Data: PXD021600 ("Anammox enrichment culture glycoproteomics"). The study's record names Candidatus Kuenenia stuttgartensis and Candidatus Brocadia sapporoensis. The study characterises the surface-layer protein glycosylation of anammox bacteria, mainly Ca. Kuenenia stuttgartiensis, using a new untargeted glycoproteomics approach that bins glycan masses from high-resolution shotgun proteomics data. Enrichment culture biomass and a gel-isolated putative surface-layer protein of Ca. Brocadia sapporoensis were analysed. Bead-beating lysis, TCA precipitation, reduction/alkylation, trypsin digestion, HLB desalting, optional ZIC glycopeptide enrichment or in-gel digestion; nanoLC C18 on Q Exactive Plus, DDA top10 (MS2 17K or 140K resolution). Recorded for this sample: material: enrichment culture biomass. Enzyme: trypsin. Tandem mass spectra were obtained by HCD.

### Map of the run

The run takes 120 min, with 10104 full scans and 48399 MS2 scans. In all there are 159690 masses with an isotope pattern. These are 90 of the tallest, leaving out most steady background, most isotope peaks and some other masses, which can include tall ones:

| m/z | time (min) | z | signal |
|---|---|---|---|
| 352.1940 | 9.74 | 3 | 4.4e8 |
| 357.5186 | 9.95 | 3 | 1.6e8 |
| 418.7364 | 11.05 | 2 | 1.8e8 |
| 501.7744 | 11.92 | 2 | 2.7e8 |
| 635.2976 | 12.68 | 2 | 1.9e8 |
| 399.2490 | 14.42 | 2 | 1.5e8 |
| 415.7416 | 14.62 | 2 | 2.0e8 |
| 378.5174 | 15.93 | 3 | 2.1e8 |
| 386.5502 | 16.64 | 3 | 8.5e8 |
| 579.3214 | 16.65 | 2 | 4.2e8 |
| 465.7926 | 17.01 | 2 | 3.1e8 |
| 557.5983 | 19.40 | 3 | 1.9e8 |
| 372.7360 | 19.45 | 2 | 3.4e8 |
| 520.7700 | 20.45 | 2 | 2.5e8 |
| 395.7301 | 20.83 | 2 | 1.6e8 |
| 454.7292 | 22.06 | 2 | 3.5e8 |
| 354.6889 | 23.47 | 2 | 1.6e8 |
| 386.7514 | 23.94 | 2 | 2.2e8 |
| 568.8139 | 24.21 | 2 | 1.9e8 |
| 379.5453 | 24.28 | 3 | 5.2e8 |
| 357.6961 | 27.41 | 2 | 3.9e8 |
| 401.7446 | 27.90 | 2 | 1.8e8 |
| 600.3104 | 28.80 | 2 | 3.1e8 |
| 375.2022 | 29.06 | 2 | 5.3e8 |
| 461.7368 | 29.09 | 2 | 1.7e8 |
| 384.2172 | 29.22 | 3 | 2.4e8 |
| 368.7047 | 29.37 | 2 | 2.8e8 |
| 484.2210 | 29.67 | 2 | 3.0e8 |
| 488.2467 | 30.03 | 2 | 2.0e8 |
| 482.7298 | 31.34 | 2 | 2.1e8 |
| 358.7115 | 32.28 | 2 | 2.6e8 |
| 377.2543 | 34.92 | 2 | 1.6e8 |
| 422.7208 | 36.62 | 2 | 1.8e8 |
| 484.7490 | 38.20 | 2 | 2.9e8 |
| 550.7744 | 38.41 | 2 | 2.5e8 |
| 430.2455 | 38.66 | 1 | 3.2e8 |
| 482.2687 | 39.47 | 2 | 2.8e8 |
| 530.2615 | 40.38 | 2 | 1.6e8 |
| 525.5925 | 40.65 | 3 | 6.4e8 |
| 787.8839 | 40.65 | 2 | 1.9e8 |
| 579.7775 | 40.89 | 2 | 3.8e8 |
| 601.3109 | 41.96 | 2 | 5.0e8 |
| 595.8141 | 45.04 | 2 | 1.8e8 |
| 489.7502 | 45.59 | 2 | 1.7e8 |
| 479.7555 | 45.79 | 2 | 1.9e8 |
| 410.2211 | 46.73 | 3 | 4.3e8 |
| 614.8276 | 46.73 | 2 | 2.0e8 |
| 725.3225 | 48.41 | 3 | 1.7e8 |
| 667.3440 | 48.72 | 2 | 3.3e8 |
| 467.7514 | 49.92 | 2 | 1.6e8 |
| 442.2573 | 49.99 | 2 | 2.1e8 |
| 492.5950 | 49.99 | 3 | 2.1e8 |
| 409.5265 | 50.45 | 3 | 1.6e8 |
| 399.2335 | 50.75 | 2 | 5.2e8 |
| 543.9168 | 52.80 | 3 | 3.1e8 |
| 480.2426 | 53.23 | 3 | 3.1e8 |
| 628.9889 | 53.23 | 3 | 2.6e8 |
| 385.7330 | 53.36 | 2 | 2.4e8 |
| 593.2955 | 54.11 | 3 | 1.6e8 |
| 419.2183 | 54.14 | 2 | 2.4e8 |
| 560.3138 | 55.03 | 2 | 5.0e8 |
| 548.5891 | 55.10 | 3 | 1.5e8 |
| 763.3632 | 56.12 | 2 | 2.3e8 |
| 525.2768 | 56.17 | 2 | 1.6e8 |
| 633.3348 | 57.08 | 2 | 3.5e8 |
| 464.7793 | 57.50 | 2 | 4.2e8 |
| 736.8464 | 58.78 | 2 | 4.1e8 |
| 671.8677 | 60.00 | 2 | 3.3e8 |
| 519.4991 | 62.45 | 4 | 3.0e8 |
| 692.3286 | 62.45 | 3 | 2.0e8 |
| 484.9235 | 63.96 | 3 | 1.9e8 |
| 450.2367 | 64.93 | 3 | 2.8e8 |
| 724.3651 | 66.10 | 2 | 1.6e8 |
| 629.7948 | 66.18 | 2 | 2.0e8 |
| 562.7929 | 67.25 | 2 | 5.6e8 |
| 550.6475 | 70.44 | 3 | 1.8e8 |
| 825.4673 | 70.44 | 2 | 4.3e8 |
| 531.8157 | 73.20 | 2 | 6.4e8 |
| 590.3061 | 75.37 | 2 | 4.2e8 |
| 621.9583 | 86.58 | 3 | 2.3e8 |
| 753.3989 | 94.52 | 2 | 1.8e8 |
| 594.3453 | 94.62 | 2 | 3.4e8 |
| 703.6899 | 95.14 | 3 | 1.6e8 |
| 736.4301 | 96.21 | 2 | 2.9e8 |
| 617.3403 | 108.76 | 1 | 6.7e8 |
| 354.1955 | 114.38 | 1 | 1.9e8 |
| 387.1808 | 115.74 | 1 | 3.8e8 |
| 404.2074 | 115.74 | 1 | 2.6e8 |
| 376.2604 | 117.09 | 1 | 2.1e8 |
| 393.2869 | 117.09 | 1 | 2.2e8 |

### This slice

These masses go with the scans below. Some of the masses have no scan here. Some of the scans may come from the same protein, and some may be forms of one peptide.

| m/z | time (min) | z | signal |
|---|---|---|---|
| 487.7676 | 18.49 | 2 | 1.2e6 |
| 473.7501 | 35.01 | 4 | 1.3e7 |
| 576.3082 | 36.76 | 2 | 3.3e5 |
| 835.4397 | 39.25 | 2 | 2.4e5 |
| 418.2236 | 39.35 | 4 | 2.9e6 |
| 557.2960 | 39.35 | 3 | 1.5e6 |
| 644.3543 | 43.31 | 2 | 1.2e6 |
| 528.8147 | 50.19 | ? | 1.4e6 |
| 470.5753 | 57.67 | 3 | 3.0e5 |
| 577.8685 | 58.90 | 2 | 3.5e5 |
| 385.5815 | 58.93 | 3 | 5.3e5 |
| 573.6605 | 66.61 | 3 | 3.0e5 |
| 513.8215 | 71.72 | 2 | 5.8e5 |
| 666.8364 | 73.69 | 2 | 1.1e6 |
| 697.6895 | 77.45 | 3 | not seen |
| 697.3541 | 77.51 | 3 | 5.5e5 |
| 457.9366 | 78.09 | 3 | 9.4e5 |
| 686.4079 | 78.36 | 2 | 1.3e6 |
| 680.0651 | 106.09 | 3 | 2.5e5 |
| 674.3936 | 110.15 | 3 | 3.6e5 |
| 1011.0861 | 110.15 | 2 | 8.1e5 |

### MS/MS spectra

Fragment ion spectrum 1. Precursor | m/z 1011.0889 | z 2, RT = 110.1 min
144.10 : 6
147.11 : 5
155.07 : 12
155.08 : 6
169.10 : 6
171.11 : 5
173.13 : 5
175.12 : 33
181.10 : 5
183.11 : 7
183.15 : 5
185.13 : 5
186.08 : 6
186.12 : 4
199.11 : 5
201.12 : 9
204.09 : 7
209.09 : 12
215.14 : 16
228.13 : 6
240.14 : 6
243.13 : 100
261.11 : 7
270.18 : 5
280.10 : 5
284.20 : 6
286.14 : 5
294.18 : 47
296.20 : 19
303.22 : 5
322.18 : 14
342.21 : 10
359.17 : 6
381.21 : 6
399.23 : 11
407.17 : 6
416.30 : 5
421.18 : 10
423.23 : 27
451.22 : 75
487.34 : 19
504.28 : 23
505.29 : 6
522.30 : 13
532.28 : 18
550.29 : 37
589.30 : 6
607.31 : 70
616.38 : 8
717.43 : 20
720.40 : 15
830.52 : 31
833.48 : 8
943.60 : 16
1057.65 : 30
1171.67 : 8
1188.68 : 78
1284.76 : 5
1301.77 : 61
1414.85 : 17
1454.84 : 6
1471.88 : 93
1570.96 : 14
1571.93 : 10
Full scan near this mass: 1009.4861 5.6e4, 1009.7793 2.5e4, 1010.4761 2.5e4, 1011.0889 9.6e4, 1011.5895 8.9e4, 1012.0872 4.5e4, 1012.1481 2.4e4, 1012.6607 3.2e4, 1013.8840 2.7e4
Sequence: [Gln->pyro-Glu]-QPLEVGLIMNILTEAIKR
Est. probability: 0.90
From: Rubrerythrin diiron-binding domain-containing protein (KsCSTR_37640, Q1Q650, Kuenenia stuttgartiensis)
Peak annotations: 175.12 is y1 | 303.22 is y2 | 416.30 is y3 | 487.34 is y4 | 616.38 is y5 | 717.43 is y6 | 830.52 is y7 | 943.60 is y8 | 1057.65 is y9 | 1188.68 is y10 | 1301.77 is y11 | 1414.85 is y12 | 1471.88 is y13 | 209.09 is b2 | 322.18 is b3 | 451.22 is b4 | 550.29 is b5 | 607.31 is b6 | 720.40 is b7 | 833.48 is b8 | 1171.67 is y10-NH3 | 1454.84 is y13-NH3 | 532.28 is b5-H2O | 589.30 is b6-H2O | 181.10 is a2 | 294.18 is a3 | 423.23 is a4 | 171.11 is internal GL | 185.13 is internal AI | 215.14 is internal LT | 228.13 is internal NI | 243.13 is internal LE | 270.18 is internal VGL | 284.20 is internal GLI | 286.14 is internal EVG | 342.21 is internal LEV | 359.17 is internal IMN | 399.23 is internal LEVG

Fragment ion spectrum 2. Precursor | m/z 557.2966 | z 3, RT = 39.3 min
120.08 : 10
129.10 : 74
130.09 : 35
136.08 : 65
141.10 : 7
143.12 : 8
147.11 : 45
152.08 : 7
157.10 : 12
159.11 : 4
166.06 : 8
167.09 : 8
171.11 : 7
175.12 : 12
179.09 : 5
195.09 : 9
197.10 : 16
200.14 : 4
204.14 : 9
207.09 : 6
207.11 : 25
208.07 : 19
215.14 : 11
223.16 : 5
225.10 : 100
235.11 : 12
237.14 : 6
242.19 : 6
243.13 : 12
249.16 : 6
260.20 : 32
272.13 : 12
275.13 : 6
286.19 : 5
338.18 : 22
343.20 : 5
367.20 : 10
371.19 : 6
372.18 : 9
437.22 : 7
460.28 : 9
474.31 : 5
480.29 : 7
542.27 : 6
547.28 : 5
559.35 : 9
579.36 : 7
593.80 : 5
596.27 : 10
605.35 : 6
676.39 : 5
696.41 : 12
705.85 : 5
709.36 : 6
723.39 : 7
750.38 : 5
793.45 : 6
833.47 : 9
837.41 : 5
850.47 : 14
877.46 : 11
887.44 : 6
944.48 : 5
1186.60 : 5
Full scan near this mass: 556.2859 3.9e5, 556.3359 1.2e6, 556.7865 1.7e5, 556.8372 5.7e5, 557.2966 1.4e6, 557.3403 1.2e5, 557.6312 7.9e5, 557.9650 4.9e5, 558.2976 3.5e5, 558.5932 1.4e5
Sequence: SHIEELQHHVAELK
Est. probability: 0.99
From: Rubrerythrin diiron-binding domain-containing protein (KsCSTR_37640, Q1Q650, Kuenenia stuttgartiensis)
Peak annotations: 147.11 is y1 | 260.20 is y2 | 460.28 is y4 | 559.35 is y5 | 696.41 is y6 | 833.47 is y7 | 723.39 is y12++ | 225.10 is b2 | 338.18 is b3 | 596.27 is b5 | 709.36 is b6 | 837.41 is b7 | 705.85 is b12++ | 129.10 is y1-H2O | 130.09 is y1-NH3 | 242.19 is y2-H2O | 207.09 is b2-H2O | 197.10 is a2 | 371.19 is internal ELQ | 372.18 is internal IEE | 437.22 is internal HVAE

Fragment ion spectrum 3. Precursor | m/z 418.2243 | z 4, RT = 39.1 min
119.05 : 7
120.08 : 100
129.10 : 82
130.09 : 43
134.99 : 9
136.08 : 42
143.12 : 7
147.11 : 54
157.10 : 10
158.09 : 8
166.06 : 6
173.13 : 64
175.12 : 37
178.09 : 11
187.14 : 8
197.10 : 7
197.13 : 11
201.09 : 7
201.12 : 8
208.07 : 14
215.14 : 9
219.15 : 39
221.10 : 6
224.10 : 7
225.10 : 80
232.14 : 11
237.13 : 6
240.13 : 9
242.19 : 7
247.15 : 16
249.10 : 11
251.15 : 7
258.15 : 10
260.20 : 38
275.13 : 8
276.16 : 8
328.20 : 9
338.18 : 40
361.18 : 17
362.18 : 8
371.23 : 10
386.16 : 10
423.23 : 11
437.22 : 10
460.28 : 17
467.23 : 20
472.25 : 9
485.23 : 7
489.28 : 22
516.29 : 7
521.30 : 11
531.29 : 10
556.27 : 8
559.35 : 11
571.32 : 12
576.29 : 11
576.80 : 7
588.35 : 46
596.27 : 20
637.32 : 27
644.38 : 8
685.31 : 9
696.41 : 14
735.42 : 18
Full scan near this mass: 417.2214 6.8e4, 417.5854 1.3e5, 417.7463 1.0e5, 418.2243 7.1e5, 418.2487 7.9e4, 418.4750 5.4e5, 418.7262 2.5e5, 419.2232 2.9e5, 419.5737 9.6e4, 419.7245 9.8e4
Same neutral mass as scan 2, in a different charge state and at about the same time. Recurring here: scan 2's b2, b3, b5, y1, y2, y4, y5 and y6.
Sequence: SHIEELQHHVAELK
Est. probability: 0.99
From: Rubrerythrin diiron-binding domain-containing protein (KsCSTR_37640, Q1Q650, Kuenenia stuttgartiensis)
Peak annotations: 147.11 is y1 | 260.20 is y2 | 460.28 is y4 | 559.35 is y5 | 696.41 is y6 | 225.10 is b2 | 338.18 is b3 | 467.23 is b4 | 596.27 is b5 | 556.27 is b9++ | 129.10 is y1-H2O | 130.09 is y1-NH3 | 242.19 is y2-H2O | 371.23 is y3-H2O | 197.10 is a2 | 437.22 is internal HVAE

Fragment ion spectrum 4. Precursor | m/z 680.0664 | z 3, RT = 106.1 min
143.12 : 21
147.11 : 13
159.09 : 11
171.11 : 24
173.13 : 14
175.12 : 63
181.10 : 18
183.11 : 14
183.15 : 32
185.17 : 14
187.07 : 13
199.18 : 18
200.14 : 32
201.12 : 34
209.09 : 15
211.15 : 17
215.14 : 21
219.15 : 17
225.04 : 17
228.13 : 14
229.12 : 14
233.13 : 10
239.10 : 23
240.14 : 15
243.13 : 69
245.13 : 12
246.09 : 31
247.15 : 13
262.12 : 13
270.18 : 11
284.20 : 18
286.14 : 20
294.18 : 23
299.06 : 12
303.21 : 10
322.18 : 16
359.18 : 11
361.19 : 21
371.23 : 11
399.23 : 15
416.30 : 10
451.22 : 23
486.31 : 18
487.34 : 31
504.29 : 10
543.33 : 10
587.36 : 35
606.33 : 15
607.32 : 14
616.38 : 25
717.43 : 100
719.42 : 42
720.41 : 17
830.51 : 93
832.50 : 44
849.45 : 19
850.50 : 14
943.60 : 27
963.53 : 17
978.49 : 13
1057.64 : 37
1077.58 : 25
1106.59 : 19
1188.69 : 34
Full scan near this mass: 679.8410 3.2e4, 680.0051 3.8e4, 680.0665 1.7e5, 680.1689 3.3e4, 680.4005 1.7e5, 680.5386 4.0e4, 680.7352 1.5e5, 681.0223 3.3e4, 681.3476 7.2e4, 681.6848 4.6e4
Relative to scan 1, the neutral mass is about 17.01 Da heavier. Shared peaks include scan 1's y3, y4, y5, y6, y7, y8, y9 and y10.
Sequence: QPLEVGLIMNILTEAIKR
Est. probability: 0.99
From: Rubrerythrin diiron-binding domain-containing protein (KsCSTR_37640, Q1Q650, Kuenenia stuttgartiensis)
Peak annotations: 175.12 is y1 | 303.21 is y2 | 416.30 is y3 | 487.34 is y4 | 616.38 is y5 | 717.43 is y6 | 830.51 is y7 | 943.60 is y8 | 1057.64 is y9 | 1188.69 is y10 | 200.14 is y3-NH3++ | 209.09 is b2-NH3 | 322.18 is b3-NH3 | 451.22 is b4-NH3 | 606.33 is b6-H2O | 607.32 is b6-NH3 | 719.42 is b7-H2O | 832.50 is b8-H2O | 963.53 is b9-H2O | 1077.58 is b10-H2O | 143.12 is internal GL-CO | 171.11 is internal GL | 183.15 is internal PL-CO | 201.12 is internal EV-CO | 211.15 is internal PL | 215.14 is internal LT | 228.13 is internal NI | 229.12 is internal EV | 243.13 is internal LE | 245.13 is internal IM | 246.09 is internal MN | 270.18 is internal VGL | 284.20 is internal GLI | 286.14 is internal EVG | 359.18 is internal IMN | 399.23 is internal LEVG

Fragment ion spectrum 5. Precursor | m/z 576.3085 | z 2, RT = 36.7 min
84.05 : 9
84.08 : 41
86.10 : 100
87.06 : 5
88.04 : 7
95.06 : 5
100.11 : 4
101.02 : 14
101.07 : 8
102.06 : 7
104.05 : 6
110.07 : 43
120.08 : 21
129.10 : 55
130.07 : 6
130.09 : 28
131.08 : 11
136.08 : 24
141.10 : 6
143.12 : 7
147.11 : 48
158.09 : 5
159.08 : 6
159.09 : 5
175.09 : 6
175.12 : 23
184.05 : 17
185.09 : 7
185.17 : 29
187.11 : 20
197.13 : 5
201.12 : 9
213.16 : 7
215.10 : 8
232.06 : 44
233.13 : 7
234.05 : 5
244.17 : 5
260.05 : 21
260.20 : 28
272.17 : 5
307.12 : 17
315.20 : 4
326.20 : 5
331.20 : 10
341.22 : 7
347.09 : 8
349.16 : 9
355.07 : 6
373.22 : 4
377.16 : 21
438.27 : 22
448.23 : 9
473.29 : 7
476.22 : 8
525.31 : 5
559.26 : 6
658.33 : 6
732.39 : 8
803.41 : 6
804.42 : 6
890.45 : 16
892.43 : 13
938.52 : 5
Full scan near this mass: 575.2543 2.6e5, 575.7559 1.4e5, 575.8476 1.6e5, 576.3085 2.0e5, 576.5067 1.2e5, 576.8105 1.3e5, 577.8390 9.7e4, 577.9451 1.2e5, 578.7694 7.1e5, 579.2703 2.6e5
Sequence: [Gln->pyro-Glu]-QGAHVTVTDIK
Est. probability: 0.90
From: UDP-N-acetylmuramoylalanine--D-glutamate ligase (murD, Q1Q2J8, Kuenenia stuttgartiensis)
Peak annotations: 147.11 is y1 | 260.20 is y2 | 377.16 is b4 | 476.22 is b5 | 129.10 is y1-H2O | 130.09 is y1-NH3 | 559.26 is b6-H2O | 658.33 is b7-H2O | 84.05 is a1 | 349.16 is a4 | 448.23 is a5 | 84.08 is imm. K-NH3 | 86.10 is imm. L/I | 88.04 is imm. D | 101.07 is imm. Q | 110.07 is imm. H

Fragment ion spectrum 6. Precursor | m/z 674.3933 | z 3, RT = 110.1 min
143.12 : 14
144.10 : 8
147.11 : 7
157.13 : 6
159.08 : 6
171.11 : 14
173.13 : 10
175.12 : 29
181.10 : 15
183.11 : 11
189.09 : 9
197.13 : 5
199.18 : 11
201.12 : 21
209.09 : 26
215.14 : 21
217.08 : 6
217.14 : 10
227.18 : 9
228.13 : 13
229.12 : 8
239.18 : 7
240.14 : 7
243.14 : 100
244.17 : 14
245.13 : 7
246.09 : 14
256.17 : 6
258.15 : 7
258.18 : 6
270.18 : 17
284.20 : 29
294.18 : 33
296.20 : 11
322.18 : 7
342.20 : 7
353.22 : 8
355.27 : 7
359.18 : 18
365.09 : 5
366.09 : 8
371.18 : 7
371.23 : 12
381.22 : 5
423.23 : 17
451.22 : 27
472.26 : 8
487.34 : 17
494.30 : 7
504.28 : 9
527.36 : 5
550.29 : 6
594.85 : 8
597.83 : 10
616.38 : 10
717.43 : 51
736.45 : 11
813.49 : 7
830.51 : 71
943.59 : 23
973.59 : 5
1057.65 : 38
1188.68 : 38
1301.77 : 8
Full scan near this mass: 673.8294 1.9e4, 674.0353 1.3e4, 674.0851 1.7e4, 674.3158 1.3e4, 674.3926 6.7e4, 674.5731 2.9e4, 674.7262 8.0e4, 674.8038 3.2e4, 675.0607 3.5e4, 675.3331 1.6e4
Same neutral mass as scan 1, at another charge and at about the same time. Recurring here: scan 1's y4, y5, y6, y7, y8, y9, y10 and y11.
Sequence: [Gln->pyro-Glu]-QPLEVGLIMNILTEAIKR
Est. probability: 0.99
From: Rubrerythrin diiron-binding domain-containing protein (KsCSTR_37640, Q1Q650, Kuenenia stuttgartiensis)
Peak annotations: 175.12 is y1 | 487.34 is y4 | 616.38 is y5 | 717.43 is y6 | 830.51 is y7 | 943.59 is y8 | 1057.65 is y9 | 1188.68 is y10 | 594.85 is y10++ | 1301.77 is y11 | 736.45 is y13++ | 209.09 is b2 | 322.18 is b3 | 451.22 is b4 | 550.29 is b5 | 813.49 is y7-NH3 | 181.10 is a2 | 294.18 is a3 | 423.23 is a4 | 143.12 is internal GL-CO | 171.11 is internal GL | 197.13 is internal LT-H2O | 199.18 is internal LI-CO | 201.12 is internal EV-CO | 215.14 is internal LT | 217.14 is internal IM-CO | 227.18 is internal LI | 228.13 is internal NI | 229.12 is internal EV | 243.14 is internal LE | 245.13 is internal IM | 246.09 is internal MN | 270.18 is internal VGL | 284.20 is internal GLI | 342.20 is internal LEV | 359.18 is internal IMN | 472.26 is internal LIMN

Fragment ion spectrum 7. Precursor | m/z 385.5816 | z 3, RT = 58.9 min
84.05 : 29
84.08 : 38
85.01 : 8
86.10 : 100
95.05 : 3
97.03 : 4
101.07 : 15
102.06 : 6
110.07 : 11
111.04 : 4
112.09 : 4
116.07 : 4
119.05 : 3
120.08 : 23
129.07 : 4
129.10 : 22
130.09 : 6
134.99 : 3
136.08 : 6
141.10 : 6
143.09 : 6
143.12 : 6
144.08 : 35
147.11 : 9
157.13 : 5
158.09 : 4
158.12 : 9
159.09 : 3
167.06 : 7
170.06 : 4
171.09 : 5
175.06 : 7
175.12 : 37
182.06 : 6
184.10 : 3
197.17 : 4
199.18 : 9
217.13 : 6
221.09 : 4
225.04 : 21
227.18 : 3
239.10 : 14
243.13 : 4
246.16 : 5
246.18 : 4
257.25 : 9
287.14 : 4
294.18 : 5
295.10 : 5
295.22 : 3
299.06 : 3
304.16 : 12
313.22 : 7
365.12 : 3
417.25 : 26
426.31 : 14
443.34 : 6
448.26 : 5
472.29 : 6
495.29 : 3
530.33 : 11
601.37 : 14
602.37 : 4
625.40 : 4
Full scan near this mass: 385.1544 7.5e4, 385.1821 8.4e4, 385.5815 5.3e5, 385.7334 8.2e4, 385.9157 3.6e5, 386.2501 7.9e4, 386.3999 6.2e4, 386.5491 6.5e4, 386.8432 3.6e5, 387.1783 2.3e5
Sequence: KALLQALIER
Est. probability: 0.99
From: Orotate phosphoribosyltransferase (PyrE, Q1PWC9, Kuenenia stuttgartiensis)
Peak annotations: 175.12 is y1 | 304.16 is y2 | 417.25 is y3 | 530.33 is y4 | 601.37 is y5 | 313.22 is b3 | 426.31 is b4 | 625.40 is b6 | 158.09 is y1-NH3 | 287.14 is y2-NH3 | 295.22 is b3-H2O | 84.05 is imm. E-H2O | 84.08 is imm. K-NH3 | 86.10 is imm. L/I | 101.07 is imm. Q | 102.06 is imm. E | 112.09 is imm. R-NH3

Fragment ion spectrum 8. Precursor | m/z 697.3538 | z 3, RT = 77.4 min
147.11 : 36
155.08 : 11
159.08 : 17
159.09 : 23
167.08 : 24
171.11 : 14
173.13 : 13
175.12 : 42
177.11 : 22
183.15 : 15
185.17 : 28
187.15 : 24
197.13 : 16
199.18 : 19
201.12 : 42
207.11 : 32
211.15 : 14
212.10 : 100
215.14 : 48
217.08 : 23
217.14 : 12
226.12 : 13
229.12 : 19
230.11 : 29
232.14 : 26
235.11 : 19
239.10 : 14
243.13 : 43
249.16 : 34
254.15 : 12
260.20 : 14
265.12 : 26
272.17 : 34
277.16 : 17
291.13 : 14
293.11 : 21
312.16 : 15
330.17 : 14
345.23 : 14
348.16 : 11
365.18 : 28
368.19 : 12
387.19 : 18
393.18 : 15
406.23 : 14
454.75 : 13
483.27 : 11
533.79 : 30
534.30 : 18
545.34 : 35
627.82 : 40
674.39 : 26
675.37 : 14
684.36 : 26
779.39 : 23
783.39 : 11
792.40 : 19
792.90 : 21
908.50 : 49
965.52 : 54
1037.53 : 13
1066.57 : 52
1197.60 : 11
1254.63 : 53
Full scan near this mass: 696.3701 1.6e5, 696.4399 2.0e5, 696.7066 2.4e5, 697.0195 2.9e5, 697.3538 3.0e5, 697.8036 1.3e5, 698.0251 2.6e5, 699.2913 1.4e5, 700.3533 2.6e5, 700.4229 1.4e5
Sequence: GTAYITDIGMTGPHESILGR picked at isotope +1
Est. probability: 0.99
From: 2',3'-cyclic-nucleotide 2'-phosphodiesterase (ymdB, Q1PV34, Kuenenia stuttgartiensis)
Peak annotations: 175.12 is y1 | 232.14 is y2 | 345.23 is y3 | 545.34 is y5 | 674.39 is y6 | 406.23 is y7++ | 908.50 is y8 | 454.75 is y8++ | 965.52 is y9 | 483.27 is y9++ | 1066.57 is y10 | 533.79 is y10++ | 1197.60 is y11 | 1254.63 is y12 | 627.82 is y12++ | 684.36 is y13++ | 792.40 is y15++ | 159.08 is b2 | 230.11 is b3 | 393.18 is b4 | 783.39 is y15-H2O++ | 212.10 is b3-H2O | 365.18 is a4 | 155.08 is internal GP | 171.11 is internal IG | 173.13 is internal SI-CO | 187.15 is internal IT-CO | 197.13 is internal IT-H2O | 201.12 is internal SI | 215.14 is internal IT | 217.08 is internal TD | 229.12 is internal DI | 249.16 is internal YI-CO | 277.16 is internal YI | 312.16 is internal ITD-H2O | 330.17 is internal ITD | 387.19 is internal TDIG | 792.90 is y15++ iso1

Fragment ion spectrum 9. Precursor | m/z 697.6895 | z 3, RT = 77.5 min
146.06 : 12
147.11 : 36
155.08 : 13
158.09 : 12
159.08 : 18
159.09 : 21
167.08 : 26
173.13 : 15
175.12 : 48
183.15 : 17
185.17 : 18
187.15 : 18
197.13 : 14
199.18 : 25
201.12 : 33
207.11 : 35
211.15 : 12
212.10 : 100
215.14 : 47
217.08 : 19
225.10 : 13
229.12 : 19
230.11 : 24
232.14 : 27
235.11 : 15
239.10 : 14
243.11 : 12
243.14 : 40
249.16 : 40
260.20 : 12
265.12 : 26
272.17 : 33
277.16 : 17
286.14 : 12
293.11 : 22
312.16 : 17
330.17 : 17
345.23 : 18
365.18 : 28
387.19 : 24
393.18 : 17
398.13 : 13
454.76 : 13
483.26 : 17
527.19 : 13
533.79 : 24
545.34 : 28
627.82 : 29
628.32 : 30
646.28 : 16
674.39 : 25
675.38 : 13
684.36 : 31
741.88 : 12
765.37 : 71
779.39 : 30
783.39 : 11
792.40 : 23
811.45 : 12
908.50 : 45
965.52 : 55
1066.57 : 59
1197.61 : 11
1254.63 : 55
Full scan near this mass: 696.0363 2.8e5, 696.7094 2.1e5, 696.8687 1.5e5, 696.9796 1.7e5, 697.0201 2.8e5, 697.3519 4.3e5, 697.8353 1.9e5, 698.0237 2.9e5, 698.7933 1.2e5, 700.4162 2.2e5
Sequence: GTAYITDIGMTGPHESILGR picked at isotope +2
Est. probability: 0.99
From: 2',3'-cyclic-nucleotide 2'-phosphodiesterase (ymdB, Q1PV34, Kuenenia stuttgartiensis)
Peak annotations: 175.12 is y1 | 232.14 is y2 | 345.23 is y3 | 545.34 is y5 | 674.39 is y6 | 811.45 is y7 | 908.50 is y8 | 454.76 is y8++ | 965.52 is y9 | 483.26 is y9++ | 1066.57 is y10 | 533.79 is y10++ | 1197.61 is y11 | 1254.63 is y12 | 627.82 is y12++ | 684.36 is y13++ | 741.88 is y14++ | 792.40 is y15++ | 159.08 is b2 | 230.11 is b3 | 393.18 is b4 | 158.09 is y1-NH3 | 783.39 is y15-H2O++ | 212.10 is b3-H2O | 365.18 is a4 | 155.08 is internal GP | 173.13 is internal SI-CO | 187.15 is internal IT-CO | 197.13 is internal IT-H2O | 201.12 is internal SI | 207.11 is internal AY-CO | 215.14 is internal IT | 217.08 is internal TD | 229.12 is internal DI | 235.11 is internal AY | 249.16 is internal YI-CO | 277.16 is internal YI | 286.14 is internal DIG | 312.16 is internal ITD-H2O | 330.17 is internal ITD | 387.19 is internal TDIG | 628.32 is y12++ iso1

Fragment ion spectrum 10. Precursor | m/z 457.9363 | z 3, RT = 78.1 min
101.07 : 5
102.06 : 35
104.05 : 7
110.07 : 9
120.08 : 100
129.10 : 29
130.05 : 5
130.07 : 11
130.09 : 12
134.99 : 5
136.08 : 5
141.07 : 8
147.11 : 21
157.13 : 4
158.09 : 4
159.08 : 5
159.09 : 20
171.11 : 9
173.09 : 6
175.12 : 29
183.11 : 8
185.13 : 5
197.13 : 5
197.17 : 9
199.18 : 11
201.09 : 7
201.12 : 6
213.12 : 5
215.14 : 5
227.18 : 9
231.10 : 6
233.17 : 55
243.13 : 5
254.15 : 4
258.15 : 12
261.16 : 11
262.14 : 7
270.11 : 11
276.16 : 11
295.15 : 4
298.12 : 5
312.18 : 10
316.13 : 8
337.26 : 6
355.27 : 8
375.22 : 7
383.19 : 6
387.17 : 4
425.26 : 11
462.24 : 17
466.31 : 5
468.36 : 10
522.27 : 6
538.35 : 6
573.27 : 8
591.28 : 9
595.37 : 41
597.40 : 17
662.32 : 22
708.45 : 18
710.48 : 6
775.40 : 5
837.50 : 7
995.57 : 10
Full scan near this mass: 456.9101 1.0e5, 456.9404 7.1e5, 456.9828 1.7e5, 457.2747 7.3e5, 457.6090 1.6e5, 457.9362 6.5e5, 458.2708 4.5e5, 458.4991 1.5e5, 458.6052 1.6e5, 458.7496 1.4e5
Sequence: KLLLELAEWEK
Est. probability: 0.99
From: Rubrerythrin diiron-binding domain-containing protein (KsCSTR_37640, Q1Q650, Kuenenia stuttgartiensis)
Peak annotations: 147.11 is y1 | 276.16 is y2 | 462.24 is y3 | 591.28 is y4 | 662.32 is y5 | 775.40 is y6 | 355.27 is b3 | 468.36 is b4 | 597.40 is b5 | 710.48 is b6 | 129.10 is y1-H2O | 130.09 is y1-NH3 | 258.15 is y2-H2O | 573.27 is y4-H2O | 337.26 is b3-H2O | 387.17 is internal AEW | 102.06 is imm. E | 159.09 is imm. W

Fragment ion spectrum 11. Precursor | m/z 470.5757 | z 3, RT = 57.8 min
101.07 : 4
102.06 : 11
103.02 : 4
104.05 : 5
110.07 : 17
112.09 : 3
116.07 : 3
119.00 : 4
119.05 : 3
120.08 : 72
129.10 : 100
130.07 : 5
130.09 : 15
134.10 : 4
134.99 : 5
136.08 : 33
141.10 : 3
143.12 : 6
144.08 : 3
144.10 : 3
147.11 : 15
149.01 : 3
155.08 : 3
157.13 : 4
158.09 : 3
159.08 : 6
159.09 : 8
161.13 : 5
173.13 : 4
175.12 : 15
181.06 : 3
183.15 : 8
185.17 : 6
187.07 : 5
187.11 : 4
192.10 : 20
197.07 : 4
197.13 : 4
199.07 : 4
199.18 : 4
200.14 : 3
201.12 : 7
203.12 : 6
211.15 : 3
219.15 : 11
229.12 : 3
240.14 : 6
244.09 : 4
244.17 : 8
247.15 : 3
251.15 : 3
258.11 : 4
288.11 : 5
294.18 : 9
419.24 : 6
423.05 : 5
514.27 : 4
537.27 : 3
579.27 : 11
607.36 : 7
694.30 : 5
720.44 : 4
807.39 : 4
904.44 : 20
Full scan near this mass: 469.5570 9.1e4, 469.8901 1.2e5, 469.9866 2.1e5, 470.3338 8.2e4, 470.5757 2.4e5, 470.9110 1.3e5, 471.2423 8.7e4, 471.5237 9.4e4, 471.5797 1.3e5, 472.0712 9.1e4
Sequence: VFMKPIDC[Carbamidomethyl]PFR
Est. probability: 0.98
From: 2',3'-cyclic-nucleotide 2'-phosphodiesterase (ymdB, Q1PV34, Kuenenia stuttgartiensis)
Peak annotations: 175.12 is y1 | 419.24 is y3 | 579.27 is y4 | 694.30 is y5 | 807.39 is y6 | 904.44 is y7 | 247.15 is b2 | 158.09 is y1-NH3 | 219.15 is a2 | 104.05 is imm. M | 112.09 is imm. R-NH3 | 120.08 is imm. F

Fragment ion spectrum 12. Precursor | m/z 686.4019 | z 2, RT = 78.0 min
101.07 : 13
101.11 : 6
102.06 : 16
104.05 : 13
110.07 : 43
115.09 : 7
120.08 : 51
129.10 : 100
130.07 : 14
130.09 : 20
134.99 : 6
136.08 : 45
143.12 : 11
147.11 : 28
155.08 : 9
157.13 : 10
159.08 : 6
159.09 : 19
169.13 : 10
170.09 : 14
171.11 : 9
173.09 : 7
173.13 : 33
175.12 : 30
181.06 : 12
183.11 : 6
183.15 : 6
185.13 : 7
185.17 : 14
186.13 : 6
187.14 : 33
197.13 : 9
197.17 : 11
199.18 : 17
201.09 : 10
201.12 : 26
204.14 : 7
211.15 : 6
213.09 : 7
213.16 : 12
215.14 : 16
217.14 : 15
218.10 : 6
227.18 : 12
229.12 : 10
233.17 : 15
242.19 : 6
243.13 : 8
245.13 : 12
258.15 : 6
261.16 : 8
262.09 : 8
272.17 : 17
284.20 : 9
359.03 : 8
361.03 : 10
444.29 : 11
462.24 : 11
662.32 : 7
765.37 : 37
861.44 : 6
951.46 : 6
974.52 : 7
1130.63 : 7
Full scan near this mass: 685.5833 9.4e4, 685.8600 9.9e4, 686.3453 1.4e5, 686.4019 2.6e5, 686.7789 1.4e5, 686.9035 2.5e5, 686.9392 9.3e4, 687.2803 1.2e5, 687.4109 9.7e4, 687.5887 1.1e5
Same neutral mass as scan 10, in a different charge state and at about the same time. The peaks in common include that scan's y1, y3 and y5.
Sequence: KLLLELAEWEK
Est. probability: 0.90
From: Rubrerythrin diiron-binding domain-containing protein (KsCSTR_37640, Q1Q650, Kuenenia stuttgartiensis)
Peak annotations: 147.11 is y1 | 462.24 is y3 | 662.32 is y5 | 242.19 is b2 | 129.10 is y1-H2O | 130.09 is y1-NH3 | 258.15 is y2-H2O | 101.11 is a1 | 102.06 is imm. E | 159.09 is imm. W

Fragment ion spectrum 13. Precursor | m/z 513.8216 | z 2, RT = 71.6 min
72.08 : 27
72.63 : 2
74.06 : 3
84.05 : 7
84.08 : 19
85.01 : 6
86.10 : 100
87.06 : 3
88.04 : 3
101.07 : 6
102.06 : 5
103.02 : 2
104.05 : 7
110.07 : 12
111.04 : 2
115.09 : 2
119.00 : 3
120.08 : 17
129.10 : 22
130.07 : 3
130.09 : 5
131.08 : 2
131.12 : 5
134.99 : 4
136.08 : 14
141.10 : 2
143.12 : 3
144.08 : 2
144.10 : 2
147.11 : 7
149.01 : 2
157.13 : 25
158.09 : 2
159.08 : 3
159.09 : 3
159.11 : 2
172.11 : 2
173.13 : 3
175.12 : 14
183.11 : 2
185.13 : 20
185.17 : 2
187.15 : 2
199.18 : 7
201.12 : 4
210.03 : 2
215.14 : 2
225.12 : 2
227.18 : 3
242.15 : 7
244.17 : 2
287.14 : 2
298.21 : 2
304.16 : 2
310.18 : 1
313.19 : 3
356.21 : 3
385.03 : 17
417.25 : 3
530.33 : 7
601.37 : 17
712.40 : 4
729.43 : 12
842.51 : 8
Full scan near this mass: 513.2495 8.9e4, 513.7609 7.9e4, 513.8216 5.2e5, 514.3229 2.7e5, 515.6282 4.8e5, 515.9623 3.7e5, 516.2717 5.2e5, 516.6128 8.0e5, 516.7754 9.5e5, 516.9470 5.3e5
Against scan 7, this peptide measures about 128.09 Da lighter. Recurring here: that scan's y1, y2, y3, y4 and y5. Shifted by that mass: that scan's b3 to 185.13 (b2 here), b4 to 298.21 (b3 here).
Sequence: ALLQALIER
Est. probability: 0.99
From: Orotate phosphoribosyltransferase (PyrE, Q1PWC9, Kuenenia stuttgartiensis)
Peak annotations: 175.12 is y1 | 304.16 is y2 | 417.25 is y3 | 530.33 is y4 | 601.37 is y5 | 729.43 is y6 | 842.51 is y7 | 185.13 is b2 | 298.21 is b3 | 158.09 is y1-NH3 | 287.14 is y2-NH3 | 712.40 is y6-NH3 | 356.21 is y6-H2O++ | 157.13 is a2 | 199.18 is internal LL-CO | 227.18 is internal LL | 242.15 is internal LQ | 313.19 is internal LQA | 84.05 is imm. E-H2O | 86.10 is imm. L/I | 101.07 is imm. Q | 102.06 is imm. E

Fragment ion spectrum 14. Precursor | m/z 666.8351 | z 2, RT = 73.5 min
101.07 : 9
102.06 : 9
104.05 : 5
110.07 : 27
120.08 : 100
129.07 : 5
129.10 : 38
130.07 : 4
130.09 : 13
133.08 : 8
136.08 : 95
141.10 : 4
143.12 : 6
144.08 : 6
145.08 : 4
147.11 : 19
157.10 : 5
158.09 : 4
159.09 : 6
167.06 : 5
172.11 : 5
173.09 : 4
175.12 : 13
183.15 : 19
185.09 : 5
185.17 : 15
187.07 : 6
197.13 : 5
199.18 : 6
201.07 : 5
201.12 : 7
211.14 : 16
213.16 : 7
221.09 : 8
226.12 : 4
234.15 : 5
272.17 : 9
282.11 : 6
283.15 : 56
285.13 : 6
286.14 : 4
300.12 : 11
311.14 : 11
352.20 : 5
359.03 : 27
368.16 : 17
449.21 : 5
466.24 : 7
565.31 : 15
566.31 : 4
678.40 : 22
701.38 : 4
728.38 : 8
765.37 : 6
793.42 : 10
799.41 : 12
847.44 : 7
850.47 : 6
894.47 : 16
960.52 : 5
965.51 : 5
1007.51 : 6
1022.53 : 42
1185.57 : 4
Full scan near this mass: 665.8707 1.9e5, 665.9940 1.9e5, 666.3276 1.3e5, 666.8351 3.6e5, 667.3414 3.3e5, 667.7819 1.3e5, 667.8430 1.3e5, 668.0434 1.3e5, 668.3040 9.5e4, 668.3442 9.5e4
Sequence: unknown

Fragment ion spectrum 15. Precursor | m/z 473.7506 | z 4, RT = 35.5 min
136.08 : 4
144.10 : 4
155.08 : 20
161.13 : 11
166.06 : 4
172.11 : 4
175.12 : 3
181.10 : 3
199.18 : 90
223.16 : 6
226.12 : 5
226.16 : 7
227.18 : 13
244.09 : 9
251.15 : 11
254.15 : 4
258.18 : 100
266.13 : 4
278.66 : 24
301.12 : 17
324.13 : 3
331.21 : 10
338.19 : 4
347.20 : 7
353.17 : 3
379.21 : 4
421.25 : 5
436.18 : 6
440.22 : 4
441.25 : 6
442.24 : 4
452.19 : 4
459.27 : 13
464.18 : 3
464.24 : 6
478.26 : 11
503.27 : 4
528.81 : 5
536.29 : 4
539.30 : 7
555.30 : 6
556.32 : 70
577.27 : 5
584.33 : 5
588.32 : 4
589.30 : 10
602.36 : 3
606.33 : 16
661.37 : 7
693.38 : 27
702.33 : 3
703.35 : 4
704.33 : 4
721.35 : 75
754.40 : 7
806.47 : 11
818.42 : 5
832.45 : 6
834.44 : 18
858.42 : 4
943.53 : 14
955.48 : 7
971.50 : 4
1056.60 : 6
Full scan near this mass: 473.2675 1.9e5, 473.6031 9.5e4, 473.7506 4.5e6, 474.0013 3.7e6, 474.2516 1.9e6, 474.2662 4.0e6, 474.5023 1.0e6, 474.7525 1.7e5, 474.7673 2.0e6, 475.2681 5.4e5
Sequence: no peptide assigned

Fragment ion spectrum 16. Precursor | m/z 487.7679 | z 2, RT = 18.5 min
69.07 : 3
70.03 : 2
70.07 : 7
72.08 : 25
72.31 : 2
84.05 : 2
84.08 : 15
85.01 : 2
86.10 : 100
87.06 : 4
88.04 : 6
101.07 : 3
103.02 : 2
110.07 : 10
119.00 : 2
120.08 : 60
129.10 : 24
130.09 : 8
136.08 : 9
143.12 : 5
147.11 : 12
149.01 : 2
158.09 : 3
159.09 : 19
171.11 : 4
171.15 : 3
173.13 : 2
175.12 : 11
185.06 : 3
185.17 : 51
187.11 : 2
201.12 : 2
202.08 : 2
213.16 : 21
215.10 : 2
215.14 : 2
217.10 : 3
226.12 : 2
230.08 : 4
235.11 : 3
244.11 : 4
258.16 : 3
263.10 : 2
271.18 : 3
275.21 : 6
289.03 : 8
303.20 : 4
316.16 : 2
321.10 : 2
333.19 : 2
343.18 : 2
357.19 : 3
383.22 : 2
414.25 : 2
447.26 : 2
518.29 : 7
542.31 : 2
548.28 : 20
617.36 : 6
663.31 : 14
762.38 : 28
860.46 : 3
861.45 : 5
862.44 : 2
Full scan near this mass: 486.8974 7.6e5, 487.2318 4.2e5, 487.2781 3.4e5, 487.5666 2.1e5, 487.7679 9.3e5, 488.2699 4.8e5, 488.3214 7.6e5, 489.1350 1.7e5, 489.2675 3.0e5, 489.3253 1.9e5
Sequence: IVVDSQTGR
Est. probability: 0.99
From: 2',3'-cyclic-nucleotide 2'-phosphodiesterase (ymdB, Q1PV34, Kuenenia stuttgartiensis)
Peak annotations: 175.12 is y1 | 333.19 is y3 | 548.28 is y5 | 663.31 is y6 | 762.38 is y7 | 861.45 is y8 | 213.16 is b2 | 158.09 is y1-NH3 | 316.16 is y3-NH3 | 185.17 is a2 | 187.11 is internal VD-CO | 215.10 is internal VD | 72.08 is imm. V | 84.05 is imm. Q-NH3 | 86.10 is imm. L/I | 88.04 is imm. D | 101.07 is imm. Q

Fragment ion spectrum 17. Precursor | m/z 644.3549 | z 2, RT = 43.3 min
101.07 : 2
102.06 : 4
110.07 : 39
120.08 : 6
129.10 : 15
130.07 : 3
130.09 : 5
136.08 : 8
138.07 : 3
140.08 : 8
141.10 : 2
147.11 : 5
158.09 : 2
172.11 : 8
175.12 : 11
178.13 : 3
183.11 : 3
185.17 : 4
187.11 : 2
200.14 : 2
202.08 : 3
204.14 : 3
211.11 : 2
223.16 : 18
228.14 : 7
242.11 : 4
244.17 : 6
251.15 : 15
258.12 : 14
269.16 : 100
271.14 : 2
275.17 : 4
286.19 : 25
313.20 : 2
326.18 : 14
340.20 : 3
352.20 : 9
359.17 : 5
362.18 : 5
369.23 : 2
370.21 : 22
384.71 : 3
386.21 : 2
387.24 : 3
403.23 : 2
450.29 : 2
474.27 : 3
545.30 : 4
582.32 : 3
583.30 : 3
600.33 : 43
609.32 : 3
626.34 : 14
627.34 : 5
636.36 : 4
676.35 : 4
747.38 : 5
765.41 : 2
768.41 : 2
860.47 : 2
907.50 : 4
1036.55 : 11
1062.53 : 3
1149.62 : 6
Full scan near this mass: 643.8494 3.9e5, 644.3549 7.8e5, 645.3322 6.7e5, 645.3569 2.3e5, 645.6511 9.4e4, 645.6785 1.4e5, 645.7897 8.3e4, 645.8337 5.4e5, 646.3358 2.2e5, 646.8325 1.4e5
Sequence: HLENLQITYR picked at isotope +1
Est. probability: 0.55
From: UDP-N-acetylmuramoylalanine--D-glutamate ligase (murD, Q1Q2J8, Kuenenia stuttgartiensis), if the peptide is right
Peak annotations: 175.12 is y1 | 907.50 is y7 | 1036.55 is y8 | 1149.62 is y9 | 251.15 is b2 | 158.09 is y1-NH3 | 362.18 is b3-H2O | 223.16 is a2 | 352.20 is a3 | 101.07 is imm. Q | 102.06 is imm. E | 110.07 is imm. H | 136.08 is imm. Y

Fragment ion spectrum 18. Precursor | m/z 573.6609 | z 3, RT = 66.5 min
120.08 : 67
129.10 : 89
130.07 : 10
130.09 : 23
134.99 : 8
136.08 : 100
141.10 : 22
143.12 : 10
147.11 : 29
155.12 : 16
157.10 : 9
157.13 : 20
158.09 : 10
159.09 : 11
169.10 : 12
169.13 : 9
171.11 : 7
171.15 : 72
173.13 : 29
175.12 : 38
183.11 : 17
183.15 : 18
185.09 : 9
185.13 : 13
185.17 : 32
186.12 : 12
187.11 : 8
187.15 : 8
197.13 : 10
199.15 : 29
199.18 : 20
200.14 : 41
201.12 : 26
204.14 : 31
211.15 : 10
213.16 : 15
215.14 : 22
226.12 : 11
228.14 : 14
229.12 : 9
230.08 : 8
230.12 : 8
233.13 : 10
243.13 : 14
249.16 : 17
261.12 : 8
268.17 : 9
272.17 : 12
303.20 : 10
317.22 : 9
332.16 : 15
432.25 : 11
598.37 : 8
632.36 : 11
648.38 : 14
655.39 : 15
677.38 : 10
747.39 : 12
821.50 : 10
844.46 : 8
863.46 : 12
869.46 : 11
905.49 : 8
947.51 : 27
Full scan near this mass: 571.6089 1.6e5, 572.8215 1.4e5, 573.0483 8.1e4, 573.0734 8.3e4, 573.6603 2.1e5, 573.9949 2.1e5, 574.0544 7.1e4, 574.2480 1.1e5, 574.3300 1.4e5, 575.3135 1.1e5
Sequence: NIIRPLNYSPYAIGK
Est. probability: 0.99
From: 2',3'-cyclic-nucleotide 2'-phosphodiesterase (ymdB, Q1PV34, Kuenenia stuttgartiensis)
Peak annotations: 147.11 is y1 | 204.14 is y2 | 317.22 is y3 | 648.38 is y6 | 228.14 is b2 | 249.16 is b4++ | 821.50 is b7 | 129.10 is y1-H2O | 130.09 is y1-NH3 | 186.12 is y2-H2O | 187.11 is y2-NH3 | 200.14 is a2 | 332.16 is internal PYA | 136.08 is imm. Y

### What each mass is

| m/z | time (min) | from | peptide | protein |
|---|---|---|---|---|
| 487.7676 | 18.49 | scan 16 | IVVDSQTGR | ymdB |
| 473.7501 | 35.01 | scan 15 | not assigned | - |
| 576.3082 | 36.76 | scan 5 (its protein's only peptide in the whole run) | [Gln->pyro-Glu]-QGAHVTVTDIK | murD (rests on one peptide) |
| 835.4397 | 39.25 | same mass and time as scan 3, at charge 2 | SHIEELQHHVAELK | Rubrerythrin diiron-binding domain-containing protein (Q1Q650) |
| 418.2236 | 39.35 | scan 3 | SHIEELQHHVAELK | Rubrerythrin diiron-binding domain-containing protein (Q1Q650) |
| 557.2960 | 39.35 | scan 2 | SHIEELQHHVAELK | Rubrerythrin diiron-binding domain-containing protein (Q1Q650) |
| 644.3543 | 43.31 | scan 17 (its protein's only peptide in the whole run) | HLENLQITYR picked at isotope +1 (uncertain) | murD, if the peptide is right (rests on one peptide) |
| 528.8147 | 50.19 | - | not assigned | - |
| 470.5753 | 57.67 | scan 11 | VFMKPIDC[Carbamidomethyl]PFR | ymdB |
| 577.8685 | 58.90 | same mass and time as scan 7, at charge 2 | KALLQALIER | PyrE |
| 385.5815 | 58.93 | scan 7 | KALLQALIER | PyrE |
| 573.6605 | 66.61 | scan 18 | NIIRPLNYSPYAIGK | ymdB |
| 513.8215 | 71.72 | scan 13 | ALLQALIER | PyrE |
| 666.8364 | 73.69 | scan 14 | not assigned | - |
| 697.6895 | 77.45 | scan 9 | GTAYITDIGMTGPHESILGR picked at isotope +2 | ymdB |
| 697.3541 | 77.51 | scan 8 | GTAYITDIGMTGPHESILGR picked at isotope +1 | ymdB |
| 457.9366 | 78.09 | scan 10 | KLLLELAEWEK | Rubrerythrin diiron-binding domain-containing protein (Q1Q650) |
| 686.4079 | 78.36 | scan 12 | KLLLELAEWEK | Rubrerythrin diiron-binding domain-containing protein (Q1Q650) |
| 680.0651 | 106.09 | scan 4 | QPLEVGLIMNILTEAIKR | Rubrerythrin diiron-binding domain-containing protein (Q1Q650) |
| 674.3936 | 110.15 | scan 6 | [Gln->pyro-Glu]-QPLEVGLIMNILTEAIKR | Rubrerythrin diiron-binding domain-containing protein (Q1Q650) |
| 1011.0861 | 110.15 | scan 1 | [Gln->pyro-Glu]-QPLEVGLIMNILTEAIKR | Rubrerythrin diiron-binding domain-containing protein (Q1Q650) |

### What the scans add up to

- Scans 1, 2, 3, 4, 6, 10 and 12: 3 peptides of Rubrerythrin diiron-binding domain-containing protein (KsCSTR_37640, Q1Q650, Kuenenia stuttgartiensis). These scans cover residues 5-22 and 44-68 of its 81 residues.
- Scans 7 and 13: 2 peptides of Orotate phosphoribosyltransferase (PyrE, Q1PWC9, Kuenenia stuttgartiensis). These scans cover residues 31-40 of its 231 residues.
- Scans 8, 9, 11, 16 and 18: 4 peptides of 2',3'-cyclic-nucleotide 2'-phosphodiesterase (ymdB, Q1PV34, Kuenenia stuttgartiensis). These scans cover residues 86-100, 122-132, 192-211 and 242-250 of its 265 residues.